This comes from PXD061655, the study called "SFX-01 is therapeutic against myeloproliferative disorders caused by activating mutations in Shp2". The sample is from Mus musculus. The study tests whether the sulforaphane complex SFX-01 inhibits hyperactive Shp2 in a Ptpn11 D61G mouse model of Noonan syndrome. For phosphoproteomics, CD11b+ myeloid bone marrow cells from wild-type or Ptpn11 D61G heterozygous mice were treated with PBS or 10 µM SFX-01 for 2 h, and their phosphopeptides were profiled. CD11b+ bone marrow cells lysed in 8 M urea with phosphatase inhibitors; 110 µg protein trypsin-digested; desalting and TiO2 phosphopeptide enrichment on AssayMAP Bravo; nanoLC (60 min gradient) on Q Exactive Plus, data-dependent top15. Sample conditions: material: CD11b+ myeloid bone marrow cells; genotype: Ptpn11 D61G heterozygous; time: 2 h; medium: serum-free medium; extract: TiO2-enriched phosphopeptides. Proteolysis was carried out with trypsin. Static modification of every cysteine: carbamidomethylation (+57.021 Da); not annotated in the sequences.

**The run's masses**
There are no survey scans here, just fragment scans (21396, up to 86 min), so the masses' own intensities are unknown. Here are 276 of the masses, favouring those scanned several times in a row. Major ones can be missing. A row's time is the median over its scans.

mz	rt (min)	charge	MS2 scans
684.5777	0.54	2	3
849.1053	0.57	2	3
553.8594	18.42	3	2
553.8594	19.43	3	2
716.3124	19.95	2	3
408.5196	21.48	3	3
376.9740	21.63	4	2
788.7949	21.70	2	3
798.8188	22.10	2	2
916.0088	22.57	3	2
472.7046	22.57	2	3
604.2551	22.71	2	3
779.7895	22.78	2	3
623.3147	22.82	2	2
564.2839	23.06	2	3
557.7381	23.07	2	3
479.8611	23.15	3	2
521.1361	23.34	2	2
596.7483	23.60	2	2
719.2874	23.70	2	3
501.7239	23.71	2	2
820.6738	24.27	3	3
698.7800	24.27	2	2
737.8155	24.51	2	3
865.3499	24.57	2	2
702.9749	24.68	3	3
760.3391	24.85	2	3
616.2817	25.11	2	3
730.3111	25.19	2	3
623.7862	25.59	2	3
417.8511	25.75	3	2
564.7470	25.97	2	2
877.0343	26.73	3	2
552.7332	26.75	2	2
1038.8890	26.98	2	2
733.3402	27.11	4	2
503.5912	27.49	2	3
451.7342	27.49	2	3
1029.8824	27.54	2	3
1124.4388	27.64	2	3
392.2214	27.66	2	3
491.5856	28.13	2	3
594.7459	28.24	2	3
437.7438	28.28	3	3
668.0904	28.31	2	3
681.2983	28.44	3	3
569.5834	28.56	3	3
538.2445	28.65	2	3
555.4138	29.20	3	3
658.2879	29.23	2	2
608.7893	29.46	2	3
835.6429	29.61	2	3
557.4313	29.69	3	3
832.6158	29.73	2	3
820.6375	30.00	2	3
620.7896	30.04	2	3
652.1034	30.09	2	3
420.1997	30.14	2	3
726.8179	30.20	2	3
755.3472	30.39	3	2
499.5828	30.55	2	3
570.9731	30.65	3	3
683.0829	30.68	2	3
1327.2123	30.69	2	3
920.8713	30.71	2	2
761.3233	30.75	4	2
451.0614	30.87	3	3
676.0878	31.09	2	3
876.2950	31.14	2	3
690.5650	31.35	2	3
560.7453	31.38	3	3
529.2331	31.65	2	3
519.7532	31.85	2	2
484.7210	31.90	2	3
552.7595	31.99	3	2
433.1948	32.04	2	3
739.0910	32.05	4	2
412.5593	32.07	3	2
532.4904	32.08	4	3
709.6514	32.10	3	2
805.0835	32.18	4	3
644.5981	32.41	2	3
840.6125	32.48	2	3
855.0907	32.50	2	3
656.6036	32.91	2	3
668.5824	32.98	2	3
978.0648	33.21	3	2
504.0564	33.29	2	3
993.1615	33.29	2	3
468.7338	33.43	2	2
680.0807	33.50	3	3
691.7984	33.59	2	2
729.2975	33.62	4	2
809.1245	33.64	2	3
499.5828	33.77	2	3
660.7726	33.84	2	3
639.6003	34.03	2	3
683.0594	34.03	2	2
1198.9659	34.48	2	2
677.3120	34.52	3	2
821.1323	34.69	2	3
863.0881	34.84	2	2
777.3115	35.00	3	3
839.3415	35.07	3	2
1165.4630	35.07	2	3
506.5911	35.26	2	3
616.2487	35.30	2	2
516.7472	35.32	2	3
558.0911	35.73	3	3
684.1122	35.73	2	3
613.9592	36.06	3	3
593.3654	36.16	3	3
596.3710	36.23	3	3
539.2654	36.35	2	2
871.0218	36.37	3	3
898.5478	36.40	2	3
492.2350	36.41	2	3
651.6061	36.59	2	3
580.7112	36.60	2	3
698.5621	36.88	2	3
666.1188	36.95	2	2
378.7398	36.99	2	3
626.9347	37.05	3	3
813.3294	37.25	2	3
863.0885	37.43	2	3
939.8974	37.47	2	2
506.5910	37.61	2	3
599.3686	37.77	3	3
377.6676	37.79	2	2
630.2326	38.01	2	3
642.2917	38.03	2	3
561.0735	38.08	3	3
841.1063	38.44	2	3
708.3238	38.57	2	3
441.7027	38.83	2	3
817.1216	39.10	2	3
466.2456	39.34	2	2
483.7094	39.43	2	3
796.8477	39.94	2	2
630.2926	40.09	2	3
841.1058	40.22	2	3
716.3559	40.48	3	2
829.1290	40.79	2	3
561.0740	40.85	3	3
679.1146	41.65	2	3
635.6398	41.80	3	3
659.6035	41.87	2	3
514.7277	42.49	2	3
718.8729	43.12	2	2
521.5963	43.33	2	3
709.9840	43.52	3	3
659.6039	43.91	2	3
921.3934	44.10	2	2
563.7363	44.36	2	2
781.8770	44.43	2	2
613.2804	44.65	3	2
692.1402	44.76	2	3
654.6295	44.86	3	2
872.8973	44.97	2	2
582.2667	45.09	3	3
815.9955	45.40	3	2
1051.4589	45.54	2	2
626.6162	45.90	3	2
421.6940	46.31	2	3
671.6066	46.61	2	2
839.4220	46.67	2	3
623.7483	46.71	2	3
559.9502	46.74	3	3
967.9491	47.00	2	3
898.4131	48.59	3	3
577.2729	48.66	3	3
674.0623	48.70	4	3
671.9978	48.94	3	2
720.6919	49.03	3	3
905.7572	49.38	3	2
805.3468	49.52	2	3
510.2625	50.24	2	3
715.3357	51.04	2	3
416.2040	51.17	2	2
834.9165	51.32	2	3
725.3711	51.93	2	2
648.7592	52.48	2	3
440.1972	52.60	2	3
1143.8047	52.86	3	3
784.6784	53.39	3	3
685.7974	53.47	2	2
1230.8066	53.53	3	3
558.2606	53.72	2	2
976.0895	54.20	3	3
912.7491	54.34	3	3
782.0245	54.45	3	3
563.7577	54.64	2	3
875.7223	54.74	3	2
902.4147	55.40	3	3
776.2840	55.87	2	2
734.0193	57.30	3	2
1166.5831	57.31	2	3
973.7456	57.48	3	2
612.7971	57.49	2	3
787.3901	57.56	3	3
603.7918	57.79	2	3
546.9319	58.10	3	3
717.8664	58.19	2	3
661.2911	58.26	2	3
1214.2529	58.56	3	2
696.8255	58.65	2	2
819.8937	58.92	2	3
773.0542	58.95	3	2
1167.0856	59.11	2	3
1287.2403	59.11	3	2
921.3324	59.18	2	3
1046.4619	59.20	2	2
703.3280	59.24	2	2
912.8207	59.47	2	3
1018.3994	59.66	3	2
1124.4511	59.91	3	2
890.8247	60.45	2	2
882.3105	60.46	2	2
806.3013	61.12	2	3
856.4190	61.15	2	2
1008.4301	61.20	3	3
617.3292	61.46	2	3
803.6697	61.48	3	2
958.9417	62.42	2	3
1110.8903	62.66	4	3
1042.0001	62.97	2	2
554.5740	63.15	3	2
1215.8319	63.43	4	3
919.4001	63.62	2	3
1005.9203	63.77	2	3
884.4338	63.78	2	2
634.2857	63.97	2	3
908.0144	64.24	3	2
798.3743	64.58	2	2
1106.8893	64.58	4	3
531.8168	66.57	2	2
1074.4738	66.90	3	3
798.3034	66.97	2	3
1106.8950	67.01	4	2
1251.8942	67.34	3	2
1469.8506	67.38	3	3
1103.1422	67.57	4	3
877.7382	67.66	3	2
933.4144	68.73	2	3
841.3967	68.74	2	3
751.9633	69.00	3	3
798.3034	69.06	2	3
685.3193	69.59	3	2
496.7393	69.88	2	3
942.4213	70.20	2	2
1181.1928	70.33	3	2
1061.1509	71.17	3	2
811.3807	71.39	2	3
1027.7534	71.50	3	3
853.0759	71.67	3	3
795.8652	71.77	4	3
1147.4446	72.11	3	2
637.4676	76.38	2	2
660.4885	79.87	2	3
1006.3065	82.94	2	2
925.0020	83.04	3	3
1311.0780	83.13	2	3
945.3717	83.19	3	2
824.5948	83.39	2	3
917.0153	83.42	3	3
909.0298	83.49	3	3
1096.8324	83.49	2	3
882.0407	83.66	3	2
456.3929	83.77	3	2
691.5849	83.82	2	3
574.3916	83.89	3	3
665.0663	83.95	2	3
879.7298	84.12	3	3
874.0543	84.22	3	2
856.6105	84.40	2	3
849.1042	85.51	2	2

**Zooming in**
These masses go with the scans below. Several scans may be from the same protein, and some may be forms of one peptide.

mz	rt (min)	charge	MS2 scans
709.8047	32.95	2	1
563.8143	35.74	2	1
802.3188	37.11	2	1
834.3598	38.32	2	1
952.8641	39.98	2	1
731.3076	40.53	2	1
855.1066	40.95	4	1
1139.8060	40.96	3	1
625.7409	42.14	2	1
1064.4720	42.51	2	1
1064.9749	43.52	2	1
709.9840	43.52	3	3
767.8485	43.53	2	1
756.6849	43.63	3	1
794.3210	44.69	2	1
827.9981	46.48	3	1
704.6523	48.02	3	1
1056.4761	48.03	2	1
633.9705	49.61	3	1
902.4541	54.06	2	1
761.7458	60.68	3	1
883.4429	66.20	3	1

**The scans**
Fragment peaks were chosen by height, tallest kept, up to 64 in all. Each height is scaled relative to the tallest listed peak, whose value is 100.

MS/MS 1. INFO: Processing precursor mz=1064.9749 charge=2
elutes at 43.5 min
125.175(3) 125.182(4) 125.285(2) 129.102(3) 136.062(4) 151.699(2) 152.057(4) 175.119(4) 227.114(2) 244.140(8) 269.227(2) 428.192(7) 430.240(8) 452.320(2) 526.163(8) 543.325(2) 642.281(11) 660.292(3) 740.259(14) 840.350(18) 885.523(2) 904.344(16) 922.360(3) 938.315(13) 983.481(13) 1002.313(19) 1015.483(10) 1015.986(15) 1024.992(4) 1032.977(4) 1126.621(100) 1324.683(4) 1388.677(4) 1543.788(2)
Peptide: SRS[Phospho]DVDM[Oxidation]DPGSATAVLGPTR via the M+1 peak - 0.90
Matched peaks: 175.12: y1, 227.11: b2-NH3, 244.14: b2, 428.19: b4-H3PO4, 430.24: y4, 526.16: b4, 543.33: y5, 642.28: b6-H3PO4, 740.26: b6, 885.52: y9, 904.34: b8-H3PO4, 1002.31: b8, 1015.48: p-H3PO4++, 1015.99: p-H3PO4++ iso1, 1126.62: y12, 1324.68: y14-CH4SO, 1388.68: y14

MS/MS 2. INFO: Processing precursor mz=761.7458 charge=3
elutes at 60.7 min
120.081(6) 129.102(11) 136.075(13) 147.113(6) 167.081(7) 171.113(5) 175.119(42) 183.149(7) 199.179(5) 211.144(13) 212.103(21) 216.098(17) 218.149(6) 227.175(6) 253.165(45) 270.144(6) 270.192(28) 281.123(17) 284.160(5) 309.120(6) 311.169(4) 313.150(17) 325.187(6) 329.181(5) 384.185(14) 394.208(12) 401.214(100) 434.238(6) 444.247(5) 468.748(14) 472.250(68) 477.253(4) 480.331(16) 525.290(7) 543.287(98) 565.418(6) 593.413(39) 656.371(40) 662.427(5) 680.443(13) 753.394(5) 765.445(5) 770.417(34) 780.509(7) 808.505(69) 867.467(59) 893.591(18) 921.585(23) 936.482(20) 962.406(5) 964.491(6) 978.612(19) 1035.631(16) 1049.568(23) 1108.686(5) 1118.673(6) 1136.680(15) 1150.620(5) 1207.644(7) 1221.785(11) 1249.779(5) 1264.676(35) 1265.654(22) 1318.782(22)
Peptide: LRPLLSQLGGTLS[Phospho]PNLAAPER - 0.99
Matched peaks: 171.11: internal-LG, 175.12: y1, 183.15: internal-PL-CO, 199.18: internal-LL-CO, 211.14: internal-PL, 212.10: internal-PN, 216.10: internal-SQ, 227.18: internal-LL, 253.17: b2-NH3, 270.19: b2, 311.17: internal-LSQ-H2O, 325.19: internal-PNL, 329.18: internal-LSQ, 384.19: y3-NH3, 401.21: y3, 434.24: y8++, 468.75: y9-H3PO4++, 472.25: y4, 480.33: b4, 525.29: y10-H3PO4++, 543.29: y5, 565.42: a5, 593.41: b5, 656.37: y6, 662.43: b6-H2O, 680.44: b6, 753.39: y7-NH3, 765.45: b15-H3PO4++, 770.42: y7, 780.51: a7, 808.51: b7, 867.47: y8, 893.59: a8, 921.59: b8, 936.48: y9-H3PO4, 978.61: b9, 1035.63: b10, 1049.57: y10-H3PO4, 1108.69: a11, 1118.67: b11-H2O, 1136.68: b11, 1150.62: y11-H3PO4, 1207.64: y12-H3PO4, 1264.68: y13-H3PO4, 1318.78: b13-H3PO4

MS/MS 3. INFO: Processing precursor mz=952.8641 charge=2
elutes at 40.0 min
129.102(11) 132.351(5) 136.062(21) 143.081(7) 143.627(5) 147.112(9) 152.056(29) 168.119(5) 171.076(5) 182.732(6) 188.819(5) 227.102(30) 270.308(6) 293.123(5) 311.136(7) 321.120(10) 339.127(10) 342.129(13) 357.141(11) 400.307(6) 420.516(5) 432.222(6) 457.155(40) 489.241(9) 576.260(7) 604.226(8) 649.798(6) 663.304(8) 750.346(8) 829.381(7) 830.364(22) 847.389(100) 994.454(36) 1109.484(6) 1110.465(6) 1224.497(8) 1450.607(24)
Peptide: EGST[Phospho]PEDDFPSSSGNGNK - 0.60 or EGS[Phospho]TPEDDFPSSSGNGNK - 0.40
Matched peaks (top candidate): 129.10: y1-H2O, 147.11: y1, 227.10: internal-PE, 342.13: internal-PED, 357.14: b4-H3PO4, 432.22: y4, 457.16: internal-PEDD, 489.24: y5, 604.23: internal-PEDDF, 663.30: y7, 750.35: y8, 829.38: y9-H2O, 830.36: y9-NH3, 847.39: y9, 994.45: y10, 1109.48: y11, 1224.50: y12, 1450.61: y14

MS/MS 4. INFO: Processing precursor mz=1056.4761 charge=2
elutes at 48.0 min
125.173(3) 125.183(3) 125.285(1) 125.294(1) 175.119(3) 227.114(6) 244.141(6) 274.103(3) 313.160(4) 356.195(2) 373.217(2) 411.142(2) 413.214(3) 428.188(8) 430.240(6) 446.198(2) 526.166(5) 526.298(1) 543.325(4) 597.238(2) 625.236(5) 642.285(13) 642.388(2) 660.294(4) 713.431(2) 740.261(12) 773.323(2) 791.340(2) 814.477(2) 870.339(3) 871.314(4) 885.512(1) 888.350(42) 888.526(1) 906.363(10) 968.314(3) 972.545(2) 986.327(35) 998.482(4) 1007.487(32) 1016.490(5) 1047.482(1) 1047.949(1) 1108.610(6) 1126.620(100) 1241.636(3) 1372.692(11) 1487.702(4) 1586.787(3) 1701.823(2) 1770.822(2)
Peptide: SRS[Phospho]DVDMDPGSATAVLGPTR - 0.98
Matched peaks: 175.12: y1, 227.11: b2-NH3, 244.14: b2, 313.16: b3-H3PO4, 356.20: y3-NH3, 373.22: y3, 411.14: b3, 413.21: y4-NH3, 428.19: b4-H3PO4, 430.24: y4, 526.17: b4, 526.30: y5-NH3, 543.33: y5, 597.24: a5, 625.24: b5, 642.29: b6-H3PO4, 642.39: y6, 713.43: y7, 740.26: b6, 773.32: b7-H3PO4, 814.48: y8, 885.51: y9, 888.35: b8-H3PO4, 968.31: b8-H2O, 972.55: y10, 986.33: b8, 1007.49: p-H3PO4++, 1047.48: p-H2O++, 1047.95: p-NH3++, 1108.61: y12-H2O, 1126.62: y12, 1241.64: y13, 1372.69: y14, 1487.70: y15, 1586.79: y16, 1701.82: y17, 1770.82: y18-H3PO4

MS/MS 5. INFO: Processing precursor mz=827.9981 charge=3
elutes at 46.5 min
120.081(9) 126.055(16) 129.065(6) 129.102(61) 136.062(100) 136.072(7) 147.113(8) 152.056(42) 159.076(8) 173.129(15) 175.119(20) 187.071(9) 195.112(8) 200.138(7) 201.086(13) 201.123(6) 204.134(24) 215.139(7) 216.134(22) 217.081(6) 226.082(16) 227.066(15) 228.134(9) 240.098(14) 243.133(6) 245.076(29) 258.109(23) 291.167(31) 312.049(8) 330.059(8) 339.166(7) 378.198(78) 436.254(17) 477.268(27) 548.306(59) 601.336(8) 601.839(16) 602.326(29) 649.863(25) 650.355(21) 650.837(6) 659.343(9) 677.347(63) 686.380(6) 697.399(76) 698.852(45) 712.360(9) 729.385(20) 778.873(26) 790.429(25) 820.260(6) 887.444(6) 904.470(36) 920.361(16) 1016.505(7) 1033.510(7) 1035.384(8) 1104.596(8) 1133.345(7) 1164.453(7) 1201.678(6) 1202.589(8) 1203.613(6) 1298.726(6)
Peptide: no peptide assigned

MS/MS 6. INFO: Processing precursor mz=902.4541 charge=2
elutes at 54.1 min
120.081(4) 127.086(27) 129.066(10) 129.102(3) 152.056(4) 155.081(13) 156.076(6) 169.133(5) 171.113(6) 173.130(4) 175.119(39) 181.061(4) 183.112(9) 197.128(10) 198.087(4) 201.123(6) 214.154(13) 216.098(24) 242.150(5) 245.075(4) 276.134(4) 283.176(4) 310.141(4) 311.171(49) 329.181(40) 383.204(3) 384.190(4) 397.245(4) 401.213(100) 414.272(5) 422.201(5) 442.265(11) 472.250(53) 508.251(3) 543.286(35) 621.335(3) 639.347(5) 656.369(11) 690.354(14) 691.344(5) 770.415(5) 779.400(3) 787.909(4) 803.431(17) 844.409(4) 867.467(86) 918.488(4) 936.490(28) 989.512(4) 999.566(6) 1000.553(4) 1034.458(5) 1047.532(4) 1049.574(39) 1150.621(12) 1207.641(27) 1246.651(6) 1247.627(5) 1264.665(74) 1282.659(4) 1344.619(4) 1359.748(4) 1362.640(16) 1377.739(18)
Against scan 2, this peptide measures about 479.32 Da lighter. The peaks in common include that scan's y1, y3, y4, y5, y6, y7 and y8. Moved by the same mass: that scan's b6 to 201.12 (b2 here), b7 to 329.18 (b3 here), b8 to 442.27 (b4 here).
Peptide: LSQLGGTLS[Phospho]PNLAAPER - 0.99
Matched peaks: 171.11: internal-LG, 173.13: a2, 175.12: y1, 183.11: b2-H2O, 198.09: internal-SQ-H2O, 201.12: b2, 214.15: internal-QL-CO, 216.10: internal-SQ, 242.15: internal-QL, 311.17: b3-H2O, 329.18: b3, 383.20: y3-H2O, 384.19: y3-NH3, 401.21: y3, 414.27: a4, 442.27: b4, 472.25: y4, 543.29: y5, 639.35: b7-H2O, 656.37: y6, 770.42: y7, 867.47: y8, 936.49: y9-H3PO4, 1034.46: y9, 1049.57: y10-H3PO4, 1150.62: y11-H3PO4, 1207.64: y12-H3PO4, 1264.67: y13-H3PO4, 1344.62: y13-H2O, 1362.64: y13, 1377.74: y14-H3PO4

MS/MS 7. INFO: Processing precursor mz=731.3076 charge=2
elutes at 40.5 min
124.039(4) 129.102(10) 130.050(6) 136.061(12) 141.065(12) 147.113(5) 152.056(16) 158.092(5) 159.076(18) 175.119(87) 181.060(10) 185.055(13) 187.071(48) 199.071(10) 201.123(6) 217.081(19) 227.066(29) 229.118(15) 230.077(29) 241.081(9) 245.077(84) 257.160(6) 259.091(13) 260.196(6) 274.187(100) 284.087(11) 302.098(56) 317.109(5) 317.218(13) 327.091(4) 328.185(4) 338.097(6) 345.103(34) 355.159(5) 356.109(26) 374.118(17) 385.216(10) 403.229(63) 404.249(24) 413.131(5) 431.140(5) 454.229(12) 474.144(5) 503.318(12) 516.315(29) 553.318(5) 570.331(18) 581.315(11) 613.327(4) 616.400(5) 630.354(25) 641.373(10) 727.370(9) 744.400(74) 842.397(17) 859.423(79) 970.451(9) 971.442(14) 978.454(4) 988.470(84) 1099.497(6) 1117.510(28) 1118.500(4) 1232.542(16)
Peptide: [Carbamyl]-GEDEEDNNLEVR - 0.85
Matched peaks: 158.09: y1-NH3, 175.12: y1, 201.12: internal-EV-CO, 217.08: internal-ED-CO, 227.07: internal-ED-H2O, 229.12: internal-EV, 230.08: b2, 241.08: internal-EE-H2O, 245.08: internal-ED, 257.16: y2-NH3, 259.09: internal-EE, 274.19: y2, 317.11: a3, 327.09: b3-H2O, 345.10: b3, 356.11: internal-EDE-H2O, 374.12: internal-EDE, 385.22: y3-H2O, 403.23: y3, 474.14: b4, 516.32: y4, 613.33: y5-NH3, 630.35: y5, 727.37: y6-NH3, 744.40: y6, 842.40: y7-NH3, 859.42: y7, 970.45: y8-H2O, 971.44: y8-NH3, 988.47: y8, 1099.50: y9-H2O, 1117.51: y9, 1232.54: y10

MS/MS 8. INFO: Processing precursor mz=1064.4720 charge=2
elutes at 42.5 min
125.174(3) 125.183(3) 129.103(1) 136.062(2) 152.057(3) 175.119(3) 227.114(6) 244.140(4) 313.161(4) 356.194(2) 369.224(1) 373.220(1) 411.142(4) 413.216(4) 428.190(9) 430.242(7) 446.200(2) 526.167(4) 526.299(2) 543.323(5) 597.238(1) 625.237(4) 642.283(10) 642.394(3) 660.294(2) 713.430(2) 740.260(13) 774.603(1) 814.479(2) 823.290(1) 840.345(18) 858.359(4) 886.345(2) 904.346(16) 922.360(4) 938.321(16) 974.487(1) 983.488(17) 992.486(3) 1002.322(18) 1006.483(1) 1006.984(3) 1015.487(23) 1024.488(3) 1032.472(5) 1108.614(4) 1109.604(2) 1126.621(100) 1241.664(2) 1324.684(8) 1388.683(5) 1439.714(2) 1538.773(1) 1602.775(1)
Against scan 4, the neutral mass is about 15.99 Da heavier. The peaks in common include that scan's y1, y3, y4, y5, y6, y7, y8 and y12. Moved by the same mass: scan 4's b8 to 1002.32, y14 to 1388.68, y16 to 1602.78.
Peptide: SRS[Phospho]DVDM[Oxidation]DPGSATAVLGPTR - 0.98
Matched peaks: 175.12: y1, 227.11: b2-NH3, 244.14: b2, 313.16: b3-H3PO4, 356.19: y3-NH3, 373.22: y3, 411.14: b3, 413.22: y4-NH3, 428.19: b4-H3PO4, 430.24: y4, 526.17: b4, 526.30: y5-NH3, 543.32: y5, 597.24: a5, 625.24: b5, 642.28: b6-H3PO4, 642.39: y6, 713.43: y7, 740.26: b6, 814.48: y8, 904.35: b8-H3PO4, 938.32: b8-CH4SO, 1002.32: b8, 1015.49: p-H3PO4++, 1032.47: p-CH4SO++, 1108.61: y12-H2O, 1109.60: y12-NH3, 1126.62: y12, 1324.68: y14-CH4SO, 1388.68: y14, 1439.71: y15-CH4SO, 1538.77: y16-CH4SO, 1602.78: y16

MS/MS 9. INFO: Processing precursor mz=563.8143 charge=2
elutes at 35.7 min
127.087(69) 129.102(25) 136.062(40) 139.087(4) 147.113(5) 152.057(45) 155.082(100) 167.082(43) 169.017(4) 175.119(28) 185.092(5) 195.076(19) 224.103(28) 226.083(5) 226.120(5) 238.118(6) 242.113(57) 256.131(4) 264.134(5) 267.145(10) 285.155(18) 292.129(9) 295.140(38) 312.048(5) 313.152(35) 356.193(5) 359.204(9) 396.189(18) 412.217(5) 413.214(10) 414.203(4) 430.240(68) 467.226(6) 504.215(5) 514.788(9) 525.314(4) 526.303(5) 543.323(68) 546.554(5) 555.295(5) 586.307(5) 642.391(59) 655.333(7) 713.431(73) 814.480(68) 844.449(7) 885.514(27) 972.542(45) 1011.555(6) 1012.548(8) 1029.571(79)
Compared with scan 4, this peptide measures about 985.32 Da lighter. Shared peaks include scan 4's y1, y4, y5, y6, y7, y8, y9 and y10.
Peptide: PGSATAVLGPTR - 0.99
Matched peaks: 127.09: a2, 155.08: b2, 175.12: y1, 224.10: b3-H2O, 238.12: internal-GPT-H2O, 242.11: b3, 256.13: internal-GPT, 285.16: a4, 295.14: b4-H2O, 313.15: b4, 356.19: y3-NH3, 396.19: b5-H2O, 413.21: y4-NH3, 414.20: b5, 430.24: y4, 467.23: b6-H2O, 525.31: y5-H2O, 526.30: y5-NH3, 543.32: y5, 555.30: p-NH3++, 642.39: y6, 713.43: y7, 814.48: y8, 885.51: y9, 972.54: y10, 1011.56: y11-H2O, 1012.55: y11-NH3, 1029.57: y11

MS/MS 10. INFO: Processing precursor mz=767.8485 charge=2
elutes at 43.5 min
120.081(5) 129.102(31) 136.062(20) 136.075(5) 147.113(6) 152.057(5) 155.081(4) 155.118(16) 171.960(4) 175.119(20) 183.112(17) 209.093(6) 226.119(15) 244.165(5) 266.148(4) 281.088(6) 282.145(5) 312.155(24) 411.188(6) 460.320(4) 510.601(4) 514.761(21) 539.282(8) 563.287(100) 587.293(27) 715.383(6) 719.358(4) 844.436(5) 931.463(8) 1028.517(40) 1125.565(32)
Peptide: S[Phospho]LEPPSEKPWER - 0.99
Matched peaks: 175.12: y1, 183.11: b2-H3PO4, 281.09: b2, 282.15: internal-PPS, 312.16: b3-H3PO4, 411.19: internal-EPPS, 514.76: y8++, 539.28: internal-PPSEK, 563.29: y9++, 587.29: y4, 715.38: y5, 844.44: y6, 931.46: y7, 1028.52: y8, 1125.57: y9

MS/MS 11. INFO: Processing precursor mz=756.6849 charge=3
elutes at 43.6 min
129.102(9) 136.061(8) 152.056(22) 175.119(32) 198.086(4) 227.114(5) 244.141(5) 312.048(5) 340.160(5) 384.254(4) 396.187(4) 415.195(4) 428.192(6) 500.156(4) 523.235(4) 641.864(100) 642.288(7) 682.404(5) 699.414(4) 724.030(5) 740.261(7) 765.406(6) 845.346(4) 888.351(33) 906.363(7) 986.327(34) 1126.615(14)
Relative to scan 4, this peptide measures about 156.10 Da heavier. The peaks in common include that scan's b2, b6, b8 and y1.
Peptide: SRS[Phospho]DVDMDPGSATAVLGPTRR - 0.80 or S[Phospho]RSDVDMDPGSATAVLGPTRR - 0.10
Matched peaks (top candidate): 175.12: y1, 227.11: b2-NH3, 244.14: b2, 428.19: b4-H3PO4, 641.86: y13++, 642.29: b6-H3PO4, 682.40: y6-NH3, 724.03: p-H3PO4+++, 740.26: b6, 888.35: b8-H3PO4, 986.33: b8

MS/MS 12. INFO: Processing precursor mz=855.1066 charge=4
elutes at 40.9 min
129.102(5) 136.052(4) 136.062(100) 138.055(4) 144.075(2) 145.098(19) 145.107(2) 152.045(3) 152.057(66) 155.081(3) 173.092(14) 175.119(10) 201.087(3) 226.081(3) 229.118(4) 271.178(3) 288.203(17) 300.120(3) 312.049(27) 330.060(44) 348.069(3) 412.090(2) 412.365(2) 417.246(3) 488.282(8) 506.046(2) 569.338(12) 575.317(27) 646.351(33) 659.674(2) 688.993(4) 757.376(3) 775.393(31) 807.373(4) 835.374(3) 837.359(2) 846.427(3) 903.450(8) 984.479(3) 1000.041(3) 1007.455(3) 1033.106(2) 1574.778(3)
Peptide: TAMST[Phospho]PHVAEPAENEHDEQDENGAEASAELR via the M+2 peak - 0.50 or TAMS[Phospho]TPHVAEPAENEHDEQDENGAEASAELR via the M+2 peak - 0.35
Matched peaks (top candidate): 145.10: a2, 155.08: b2-H2O, 173.09: b2, 175.12: y1, 271.18: y2-NH3, 288.20: y2, 417.25: y3, 488.28: y4, 575.32: y5, 646.35: y6, 757.38: y7-H2O, 775.39: y7, 807.37: b8-H3PO4, 846.43: y8, 903.45: y9, 1007.46: b10-H3PO4

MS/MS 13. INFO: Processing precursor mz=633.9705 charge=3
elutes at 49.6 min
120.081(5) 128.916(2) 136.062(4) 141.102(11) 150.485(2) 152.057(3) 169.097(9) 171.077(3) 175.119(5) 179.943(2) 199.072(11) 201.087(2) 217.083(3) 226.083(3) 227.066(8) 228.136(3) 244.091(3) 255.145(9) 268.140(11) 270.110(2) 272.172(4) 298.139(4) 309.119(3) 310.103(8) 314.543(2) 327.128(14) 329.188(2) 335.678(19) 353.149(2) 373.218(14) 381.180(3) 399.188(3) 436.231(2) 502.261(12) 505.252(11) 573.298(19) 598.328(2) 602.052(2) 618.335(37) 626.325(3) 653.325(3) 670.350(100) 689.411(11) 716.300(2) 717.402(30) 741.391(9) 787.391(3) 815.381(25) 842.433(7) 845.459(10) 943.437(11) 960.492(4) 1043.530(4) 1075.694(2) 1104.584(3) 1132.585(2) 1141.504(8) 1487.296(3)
Peptide: [Gln->pyro-Glu]-QRPAS[Phospho]LVQDTAPAETPR - 0.99
Matched peaks: 141.10: internal-PA-CO, 169.10: internal-PA, 175.12: y1, 199.07: internal-DT-H2O, 201.09: internal-AE, 217.08: internal-DT, 228.14: internal-VQ, 244.09: internal-QD, 255.15: y2-NH3, 268.14: b2, 272.17: y2, 298.14: internal-PAE, 335.68: y6++, 373.22: y3, 399.19: b7-H2O++, 436.23: b4, 502.26: y4, 505.25: b5-H3PO4, 573.30: y5, 618.34: b6-H3PO4, 653.33: y6-NH3, 670.35: y6, 716.30: b6, 717.40: b7-H3PO4, 741.39: y7, 815.38: b7, 842.43: y8, 845.46: b8-H3PO4, 943.44: b8, 960.49: b9-H3PO4, 1132.59: b11-H3PO4, 1141.50: b10-H2O

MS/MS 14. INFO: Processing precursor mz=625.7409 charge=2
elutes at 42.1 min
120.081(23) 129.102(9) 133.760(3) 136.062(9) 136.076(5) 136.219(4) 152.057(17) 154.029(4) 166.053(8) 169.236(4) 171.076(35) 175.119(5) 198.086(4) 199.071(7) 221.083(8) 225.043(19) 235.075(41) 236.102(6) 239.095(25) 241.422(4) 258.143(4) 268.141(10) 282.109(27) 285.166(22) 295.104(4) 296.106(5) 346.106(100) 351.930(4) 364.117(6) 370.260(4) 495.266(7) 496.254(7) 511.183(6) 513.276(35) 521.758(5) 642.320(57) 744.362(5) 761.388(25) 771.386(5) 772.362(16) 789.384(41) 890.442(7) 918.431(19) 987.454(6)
Peptide: QRIDEFES[Phospho]M[Oxidation] - 0.99
Matched peaks: 120.08: imm F, 166.05: y1, 235.08: y2-H3PO4, 268.14: b2-NH3, 285.17: b2, 364.12: y3-H3PO4, 370.26: a3, 495.27: b4-H2O, 496.25: b4-NH3, 511.18: y4-H3PO4, 513.28: b4, 642.32: b5, 761.39: a6, 772.36: b6-NH3, 789.38: b6, 918.43: b7, 987.45: b8-H3PO4

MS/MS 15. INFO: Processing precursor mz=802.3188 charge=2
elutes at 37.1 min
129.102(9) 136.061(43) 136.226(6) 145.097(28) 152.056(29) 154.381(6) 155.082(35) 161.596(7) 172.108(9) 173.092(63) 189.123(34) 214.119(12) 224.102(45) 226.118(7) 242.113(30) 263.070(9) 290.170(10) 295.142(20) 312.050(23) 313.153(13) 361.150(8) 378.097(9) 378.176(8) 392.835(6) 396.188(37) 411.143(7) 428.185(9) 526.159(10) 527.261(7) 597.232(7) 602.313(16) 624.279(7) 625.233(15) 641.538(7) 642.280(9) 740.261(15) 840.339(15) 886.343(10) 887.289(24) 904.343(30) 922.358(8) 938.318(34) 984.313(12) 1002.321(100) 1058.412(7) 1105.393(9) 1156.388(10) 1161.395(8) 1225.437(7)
Relative to scan 8, this peptide measures about 524.31 Da lighter. The peaks in common include scan 8's b3, b4, b5, b6 and b8. Shifted by that mass: scan 8's y7 to 189.12 (y2 here), y8 to 290.17 (y3 here), y12 to 602.31 (y7 here).
Peptide: SRS[Phospho]DVDM[Oxidation]DPGSATAV - 0.80 or S[Phospho]RSDVDM[Oxidation]DPGSATAV - 0.20
Matched peaks (top candidate): 189.12: y2, 224.10: internal-PGS-H2O, 242.11: internal-PGS, 290.17: y3, 378.10: internal-DM[Oxidation]D, 411.14: b3, 428.19: b4-H3PO4, 526.16: b4, 527.26: b5-H3PO4, 602.31: y7, 625.23: b5, 642.28: b6-H3PO4, 740.26: b6, 887.29: b7, 904.34: b8-H3PO4, 938.32: b8-CH4SO, 984.31: b8-H2O, 1002.32: b8, 1058.41: b10-H3PO4, 1156.39: b10

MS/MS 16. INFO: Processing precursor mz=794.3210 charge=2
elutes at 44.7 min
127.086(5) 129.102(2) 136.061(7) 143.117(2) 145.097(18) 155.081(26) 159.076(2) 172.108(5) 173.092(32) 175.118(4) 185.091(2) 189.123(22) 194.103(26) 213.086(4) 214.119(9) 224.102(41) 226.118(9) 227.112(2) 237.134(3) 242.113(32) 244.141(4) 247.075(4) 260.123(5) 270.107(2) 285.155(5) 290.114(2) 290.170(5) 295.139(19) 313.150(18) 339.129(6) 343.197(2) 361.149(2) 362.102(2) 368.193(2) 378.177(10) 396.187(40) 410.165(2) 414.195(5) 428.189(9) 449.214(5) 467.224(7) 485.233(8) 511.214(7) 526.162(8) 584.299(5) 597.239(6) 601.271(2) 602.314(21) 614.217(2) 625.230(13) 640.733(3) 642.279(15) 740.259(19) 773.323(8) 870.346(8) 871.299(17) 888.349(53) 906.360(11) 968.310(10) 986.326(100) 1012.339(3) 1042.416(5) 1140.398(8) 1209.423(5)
Relative to scan 4, the neutral mass is about 524.31 Da lighter. The peaks in common include scan 4's b2, b4, b5, b6 and b8. Moved by the same mass: scan 4's y7 to 189.12 (y2 here), y8 to 290.17 (y3 here), y12 to 602.31 (y7 here).
Peptide: SRS[Phospho]DVDMDPGSATAV - 0.95
Matched peaks: 127.09: internal-PG-CO, 145.10: internal-AT-CO, 155.08: internal-PG, 159.08: internal-SA, 173.09: internal-AT, 185.09: internal-DP-CO, 189.12: y2, 213.09: internal-DP, 224.10: internal-PGS-H2O, 227.11: b2-NH3, 242.11: internal-PGS, 244.14: b2, 247.08: internal-DM, 260.12: internal-SAT, 270.11: internal-DPG, 290.17: y3, 313.15: internal-PGSA, 343.20: y4-H2O, 362.10: internal-DMD, 414.20: internal-PGSAT, 428.19: b4-H3PO4, 485.23: internal-PGSATA, 526.16: b4, 584.30: y7-H2O, 597.24: a5, 602.31: y7, 614.22: b11++, 625.23: b5, 640.73: b12-H2O++, 642.28: b6-H3PO4, 740.26: b6, 773.32: b7-H3PO4, 871.30: b7, 888.35: b8-H3PO4, 968.31: b8-H2O, 986.33: b8, 1042.42: b10-H3PO4, 1140.40: b10, 1209.42: b11-H2O

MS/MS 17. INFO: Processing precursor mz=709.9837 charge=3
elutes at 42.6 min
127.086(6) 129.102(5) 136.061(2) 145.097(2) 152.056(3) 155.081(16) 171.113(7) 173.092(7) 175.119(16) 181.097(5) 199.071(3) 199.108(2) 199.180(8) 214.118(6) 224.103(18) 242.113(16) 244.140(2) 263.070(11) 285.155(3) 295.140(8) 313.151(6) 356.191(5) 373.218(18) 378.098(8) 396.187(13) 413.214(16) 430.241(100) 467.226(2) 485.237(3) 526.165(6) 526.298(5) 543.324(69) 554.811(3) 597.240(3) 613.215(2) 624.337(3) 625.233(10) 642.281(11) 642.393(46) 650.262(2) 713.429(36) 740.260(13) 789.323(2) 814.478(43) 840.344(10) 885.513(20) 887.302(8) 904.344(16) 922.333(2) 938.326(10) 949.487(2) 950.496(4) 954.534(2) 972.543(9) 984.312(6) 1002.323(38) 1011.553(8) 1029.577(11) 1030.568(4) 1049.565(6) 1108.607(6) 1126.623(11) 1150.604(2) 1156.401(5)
The same neutral mass as scan 8, in a different charge state and at about the same time. The peaks in common include that scan's y1, y3, y4, y5, y6, y7, y8 and y12.
Peptide: SRS[Phospho]DVDM[Oxidation]DPGSATAVLGPTR - 0.95 or S[Phospho]RSDVDM[Oxidation]DPGSATAVLGPTR - 0.05
Matched peaks (top candidate): 127.09: internal-PG-CO, 145.10: internal-AT-CO, 155.08: internal-PG, 171.11: internal-AV, 173.09: internal-AT, 175.12: y1, 181.10: internal-PT-H2O, 199.11: internal-PT, 224.10: internal-PGS-H2O, 242.11: internal-PGS, 244.14: b2, 263.07: internal-DM[Oxidation], 313.15: internal-PGSA, 356.19: y3-NH3, 373.22: y3, 378.10: internal-DM[Oxidation]D, 413.21: y4-NH3, 430.24: y4, 485.24: internal-PGSATA, 526.17: b4, 526.30: y5-NH3, 543.32: y5, 554.81: y12-H2O++, 597.24: a5, 613.22: b11-H2O++, 625.23: b5, 642.28: b6-H3PO4, 642.39: y6, 713.43: y7, 740.26: b6, 789.32: b7-H3PO4, 814.48: y8, 885.51: y9, 887.30: b7, 904.34: b8-H3PO4, 938.33: b8-CH4SO, 954.53: y10-H2O, 972.54: y10, 984.31: b8-H2O, 1002.32: b8, 1011.55: y11-H2O, 1029.58: y11, 1108.61: y12-H2O, 1126.62: y12, 1156.40: b10

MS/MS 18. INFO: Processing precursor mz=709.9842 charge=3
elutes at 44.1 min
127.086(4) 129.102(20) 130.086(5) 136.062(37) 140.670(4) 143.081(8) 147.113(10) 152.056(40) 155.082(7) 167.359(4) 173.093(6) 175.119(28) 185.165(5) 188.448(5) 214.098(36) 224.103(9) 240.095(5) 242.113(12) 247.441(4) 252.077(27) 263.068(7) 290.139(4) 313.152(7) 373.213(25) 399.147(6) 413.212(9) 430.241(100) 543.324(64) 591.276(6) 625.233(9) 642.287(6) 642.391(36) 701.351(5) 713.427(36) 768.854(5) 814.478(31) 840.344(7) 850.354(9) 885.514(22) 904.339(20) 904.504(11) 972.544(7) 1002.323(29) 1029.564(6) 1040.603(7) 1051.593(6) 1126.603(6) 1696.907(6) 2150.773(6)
Same neutral mass as scan 8, at another charge, but 2 min later. Shared peaks include scan 8's b8, y1, y3, y4, y5, y6, y7 and y8.
Peptide: SRS[Phospho]DVDM[Oxidation]DPGSATAVLGPTR - 0.50 or S[Phospho]RSDVDM[Oxidation]DPGSATAVLGPTR - 0.50
Matched peaks (top candidate): 127.09: internal-PG-CO, 155.08: internal-PG, 173.09: internal-AT, 175.12: y1, 224.10: internal-PGS-H2O, 242.11: internal-PGS, 263.07: internal-DM[Oxidation], 313.15: internal-PGSA, 373.21: y3, 413.21: y4-NH3, 430.24: y4, 543.32: y5, 625.23: b5, 642.29: b6-H3PO4, 642.39: y6, 713.43: y7, 814.48: y8, 885.51: y9, 904.34: b8-H3PO4, 972.54: y10, 1002.32: b8, 1029.56: y11

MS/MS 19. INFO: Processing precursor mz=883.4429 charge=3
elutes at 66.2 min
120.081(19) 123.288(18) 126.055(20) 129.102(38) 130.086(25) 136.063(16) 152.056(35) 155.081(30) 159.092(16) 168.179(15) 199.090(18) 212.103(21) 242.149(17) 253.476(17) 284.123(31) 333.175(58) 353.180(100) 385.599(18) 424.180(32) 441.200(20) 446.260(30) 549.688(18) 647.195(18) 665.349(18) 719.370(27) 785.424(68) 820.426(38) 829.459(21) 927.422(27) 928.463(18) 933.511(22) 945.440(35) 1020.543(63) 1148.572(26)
Peptide: KPS[Phospho]PTPGSLPGEGTLQSLTCLIGEK via the M+1 peak - 0.55 or KPSPT[Phospho]PGSLPGEGTLQSLTCLIGEK via the M+1 peak - 0.30 or KPSPTPGS[Phospho]LPGEGTLQSLTCLIGEK via the M+1 peak - 0.05
Matched peaks (top candidate): 129.10: y1-H2O, 130.09: y1-NH3, 284.12: internal-PGE, 333.18: y3, 353.18: internal-PTPG, 446.26: y4, 719.37: y6, 820.43: y7, 927.42: b9-H2O, 933.51: y8, 945.44: b9, 1020.54: y9

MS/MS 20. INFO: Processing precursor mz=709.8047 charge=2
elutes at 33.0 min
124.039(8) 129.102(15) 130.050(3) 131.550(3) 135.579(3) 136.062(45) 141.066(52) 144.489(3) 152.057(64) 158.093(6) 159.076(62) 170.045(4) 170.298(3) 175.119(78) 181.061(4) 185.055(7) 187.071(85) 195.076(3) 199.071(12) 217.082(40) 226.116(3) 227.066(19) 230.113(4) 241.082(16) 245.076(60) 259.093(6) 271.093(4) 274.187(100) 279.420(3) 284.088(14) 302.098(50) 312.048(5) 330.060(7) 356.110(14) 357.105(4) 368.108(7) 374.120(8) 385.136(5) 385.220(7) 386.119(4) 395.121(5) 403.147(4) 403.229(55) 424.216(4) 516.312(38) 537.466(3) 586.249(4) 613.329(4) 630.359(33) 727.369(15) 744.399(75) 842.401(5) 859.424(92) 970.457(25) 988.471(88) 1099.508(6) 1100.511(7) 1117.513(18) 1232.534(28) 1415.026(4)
Against scan 7, this peptide measures about 43.01 Da lighter. Recurring here: scan 7's y3, y4, y5, y6, y7, y8, y9 and y10. Shifted by that mass: scan 7's b2 to 187.07, b3 to 302.10.
Peptide: GEDEEDNNLEVR - 0.99
Matched peaks: 158.09: y1-NH3, 159.08: a2, 175.12: y1, 187.07: b2, 217.08: internal-ED-CO, 227.07: internal-ED-H2O, 241.08: internal-EE-H2O, 245.08: internal-ED, 259.09: internal-EE, 274.19: y2, 284.09: b3-H2O, 302.10: b3, 356.11: internal-EDE-H2O, 374.12: internal-EDE, 385.22: y3-H2O, 403.23: y3, 516.31: y4, 613.33: y5-NH3, 630.36: y5, 727.37: y6-NH3, 744.40: y6, 842.40: y7-NH3, 859.42: y7, 970.46: y8-H2O, 988.47: y8, 1099.51: y9-H2O, 1100.51: y9-H2O iso1, 1117.51: y9, 1232.53: y10

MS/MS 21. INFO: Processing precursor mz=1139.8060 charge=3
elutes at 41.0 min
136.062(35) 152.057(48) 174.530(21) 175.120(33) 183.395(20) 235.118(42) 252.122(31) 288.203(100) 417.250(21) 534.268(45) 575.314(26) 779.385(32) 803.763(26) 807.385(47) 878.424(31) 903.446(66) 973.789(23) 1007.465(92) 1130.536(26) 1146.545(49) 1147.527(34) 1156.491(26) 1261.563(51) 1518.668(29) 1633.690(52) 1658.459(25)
Peptide: TAMST[Phospho]PHVAEPAENEHDEQDENGAEASAELR via the M+2 peak - 0.40 or TAMS[Phospho]TPHVAEPAENEHDEQDENGAEASAELR via the M+2 peak - 0.30 or T[Phospho]AMSTPHVAEPAENEHDEQDENGAEASAELR via the M+2 peak - 0.15
Matched peaks (top candidate): 175.12: y1, 235.12: internal-PH, 288.20: y2, 417.25: y3, 534.27: internal-PHVAE, 575.31: y5, 807.39: b8-H3PO4, 878.42: b9-H3PO4, 903.45: y9, 1007.47: b10-H3PO4, 1146.55: y11, 1261.56: y12, 1518.67: y14, 1633.69: y15

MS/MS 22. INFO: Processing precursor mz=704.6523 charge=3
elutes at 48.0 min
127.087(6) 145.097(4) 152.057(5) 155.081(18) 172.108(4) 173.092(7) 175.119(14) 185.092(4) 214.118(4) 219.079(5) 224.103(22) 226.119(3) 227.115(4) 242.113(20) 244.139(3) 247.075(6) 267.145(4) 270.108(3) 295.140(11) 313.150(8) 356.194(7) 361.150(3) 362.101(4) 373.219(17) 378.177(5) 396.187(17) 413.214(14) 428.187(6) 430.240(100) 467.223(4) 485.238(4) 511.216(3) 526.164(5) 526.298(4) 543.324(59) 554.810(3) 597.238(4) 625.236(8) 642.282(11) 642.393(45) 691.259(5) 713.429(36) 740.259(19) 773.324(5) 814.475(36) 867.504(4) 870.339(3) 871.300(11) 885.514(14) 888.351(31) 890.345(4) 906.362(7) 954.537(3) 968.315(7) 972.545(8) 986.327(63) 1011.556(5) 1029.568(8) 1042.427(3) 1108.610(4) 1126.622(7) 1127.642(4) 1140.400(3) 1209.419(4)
Same neutral mass as scan 4, in a different charge state and at about the same time. Shared peaks include that scan's y4, y5, y6, y7, y8, y9, y10 and y12.
Peptide: SRS[Phospho]DVDMDPGSATAVLGPTR - 0.95
Matched peaks: 127.09: internal-PG-CO, 145.10: internal-AT-CO, 155.08: internal-PG, 173.09: internal-AT, 175.12: y1, 219.08: internal-DM-CO, 224.10: internal-PGS-H2O, 227.12: b2-NH3, 242.11: internal-PGS, 244.14: b2, 247.08: internal-DM, 270.11: internal-DPG, 313.15: internal-PGSA, 356.19: y3-NH3, 362.10: internal-DMD, 373.22: y3, 413.21: y4-NH3, 428.19: b4-H3PO4, 430.24: y4, 485.24: internal-PGSATA, 526.16: b4, 526.30: y5-NH3, 543.32: y5, 554.81: y12-H2O++, 597.24: a5, 625.24: b5, 642.28: b6-H3PO4, 642.39: y6, 691.26: b13-H2O++, 713.43: y7, 740.26: b6, 773.32: b7-H3PO4, 814.48: y8, 867.50: y9-H2O, 871.30: b7, 885.51: y9, 888.35: b8-H3PO4, 954.54: y10-H2O, 968.32: b8-H2O, 972.55: y10, 986.33: b8, 1011.56: y11-H2O, 1029.57: y11, 1042.43: b10-H3PO4, 1108.61: y12-H2O, 1126.62: y12, 1140.40: b10, 1209.42: b11-H2O

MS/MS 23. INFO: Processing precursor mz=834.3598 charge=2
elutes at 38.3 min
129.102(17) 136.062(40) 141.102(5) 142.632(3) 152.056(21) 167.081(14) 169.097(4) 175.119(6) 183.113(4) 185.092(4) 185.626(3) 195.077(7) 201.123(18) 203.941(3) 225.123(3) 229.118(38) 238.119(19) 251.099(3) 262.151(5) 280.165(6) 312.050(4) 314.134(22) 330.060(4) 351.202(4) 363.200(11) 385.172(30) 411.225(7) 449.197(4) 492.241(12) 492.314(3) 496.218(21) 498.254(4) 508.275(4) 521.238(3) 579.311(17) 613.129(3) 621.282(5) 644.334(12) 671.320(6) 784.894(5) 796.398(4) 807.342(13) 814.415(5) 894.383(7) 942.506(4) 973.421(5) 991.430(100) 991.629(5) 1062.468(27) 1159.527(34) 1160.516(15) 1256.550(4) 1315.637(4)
Peptide: VELS[Phospho]PAPSGEEETSR - 0.99
Matched peaks: 141.10: internal-PA-CO, 167.08: internal-PS-H2O, 169.10: internal-PA, 175.12: y1, 185.09: internal-PS, 201.12: a2, 229.12: b2, 262.15: y2, 363.20: y3, 411.23: b4-H3PO4, 492.24: y4, 496.22: y9++, 508.28: b5-H3PO4, 579.31: b6-H3PO4, 621.28: y5, 671.32: y13-H3PO4++, 807.34: y7, 894.38: y8, 973.42: y9-H2O, 991.43: y9, 1062.47: y10, 1159.53: y11

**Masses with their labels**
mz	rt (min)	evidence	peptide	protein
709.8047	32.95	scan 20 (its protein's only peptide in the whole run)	GEDEEDNNLEVR	Rpn1 (rests on one peptide)
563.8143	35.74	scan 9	PGSATAVLGPTR	Arhgef1 (or a close relative)
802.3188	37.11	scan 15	SRS[Phospho]DVDM[Oxidation]DPGSATAV (site uncertain)	Arhgef1 (or a close relative)
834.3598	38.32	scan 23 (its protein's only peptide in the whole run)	VELS[Phospho]PAPSGEEETSR	Tnk2 (rests on one peptide)
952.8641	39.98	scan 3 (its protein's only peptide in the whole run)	EGST[Phospho]PEDDFPSSSGNGNK (site uncertain)	Wtap (rests on one peptide)
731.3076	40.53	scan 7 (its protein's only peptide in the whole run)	[Carbamyl]-GEDEEDNNLEVR	Rpn1 (rests on one peptide)
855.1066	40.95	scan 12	TAMST[Phospho]PHVAEPAENEHDEQDENGAEASAELR via the M+2 peak (site uncertain)	Msn
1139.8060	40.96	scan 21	TAMST[Phospho]PHVAEPAENEHDEQDENGAEASAELR via the M+2 peak (site uncertain)	Msn
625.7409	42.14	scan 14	QRIDEFES[Phospho]M[Oxidation]	Msn (or a close relative)
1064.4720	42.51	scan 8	SRS[Phospho]DVDM[Oxidation]DPGSATAVLGPTR	Arhgef1 (or a close relative)
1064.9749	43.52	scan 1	SRS[Phospho]DVDM[Oxidation]DPGSATAVLGPTR via the M+1 peak	Arhgef1 (or a close relative)
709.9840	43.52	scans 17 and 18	SRS[Phospho]DVDM[Oxidation]DPGSATAVLGPTR (site uncertain)	Arhgef1 (or a close relative)
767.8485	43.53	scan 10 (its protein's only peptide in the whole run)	S[Phospho]LEPPSEKPWER	Gemin8 (rests on one peptide)
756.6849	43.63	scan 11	SRS[Phospho]DVDMDPGSATAVLGPTRR (site uncertain)	Arhgef1 (or a close relative)
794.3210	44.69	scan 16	SRS[Phospho]DVDMDPGSATAV	Arhgef1 (or a close relative)
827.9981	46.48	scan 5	not assigned	-
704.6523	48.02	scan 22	SRS[Phospho]DVDMDPGSATAVLGPTR	Arhgef1 (or a close relative)
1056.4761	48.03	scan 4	SRS[Phospho]DVDMDPGSATAVLGPTR	Arhgef1 (or a close relative)
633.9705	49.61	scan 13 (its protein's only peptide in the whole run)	[Gln->pyro-Glu]-QRPAS[Phospho]LVQDTAPAETPR	Hmox1 (rests on one peptide)
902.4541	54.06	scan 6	LSQLGGTLS[Phospho]PNLAAPER	Arhgef1 (or a close relative)
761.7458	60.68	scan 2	LRPLLSQLGGTLS[Phospho]PNLAAPER	Arhgef1 (or a close relative)
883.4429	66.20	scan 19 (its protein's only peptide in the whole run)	KPS[Phospho]PTPGSLPGEGTLQSLTCLIGEK via the M+1 peak (site uncertain)	Tnk2 (rests on one peptide)

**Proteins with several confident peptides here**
- Scans 1, 2, 4, 6, 8, 9, 11, 15, 16, 17, 18 and 22: 6 peptides of Isoform 5 of Rho guanine nucleotide exchange factor 1 (Arhgef1, Q61210-5). These scans cover residues 410-430 and 952-972 of its 979 residues. Each could also come from a close relative.
- Scans 12, 14 and 21: 2 peptides of Moesin (Msn, P26041). These scans cover residues 465-495 and 569-577 of its 577 residues. 1 of the peptides could also come from a close relative.
- Scans 19 and 23: 2 peptides of Activated CDC42 kinase 1 (Tnk2, O54967). These scans cover residues 100-124 and 769-783 of its 1055 residues.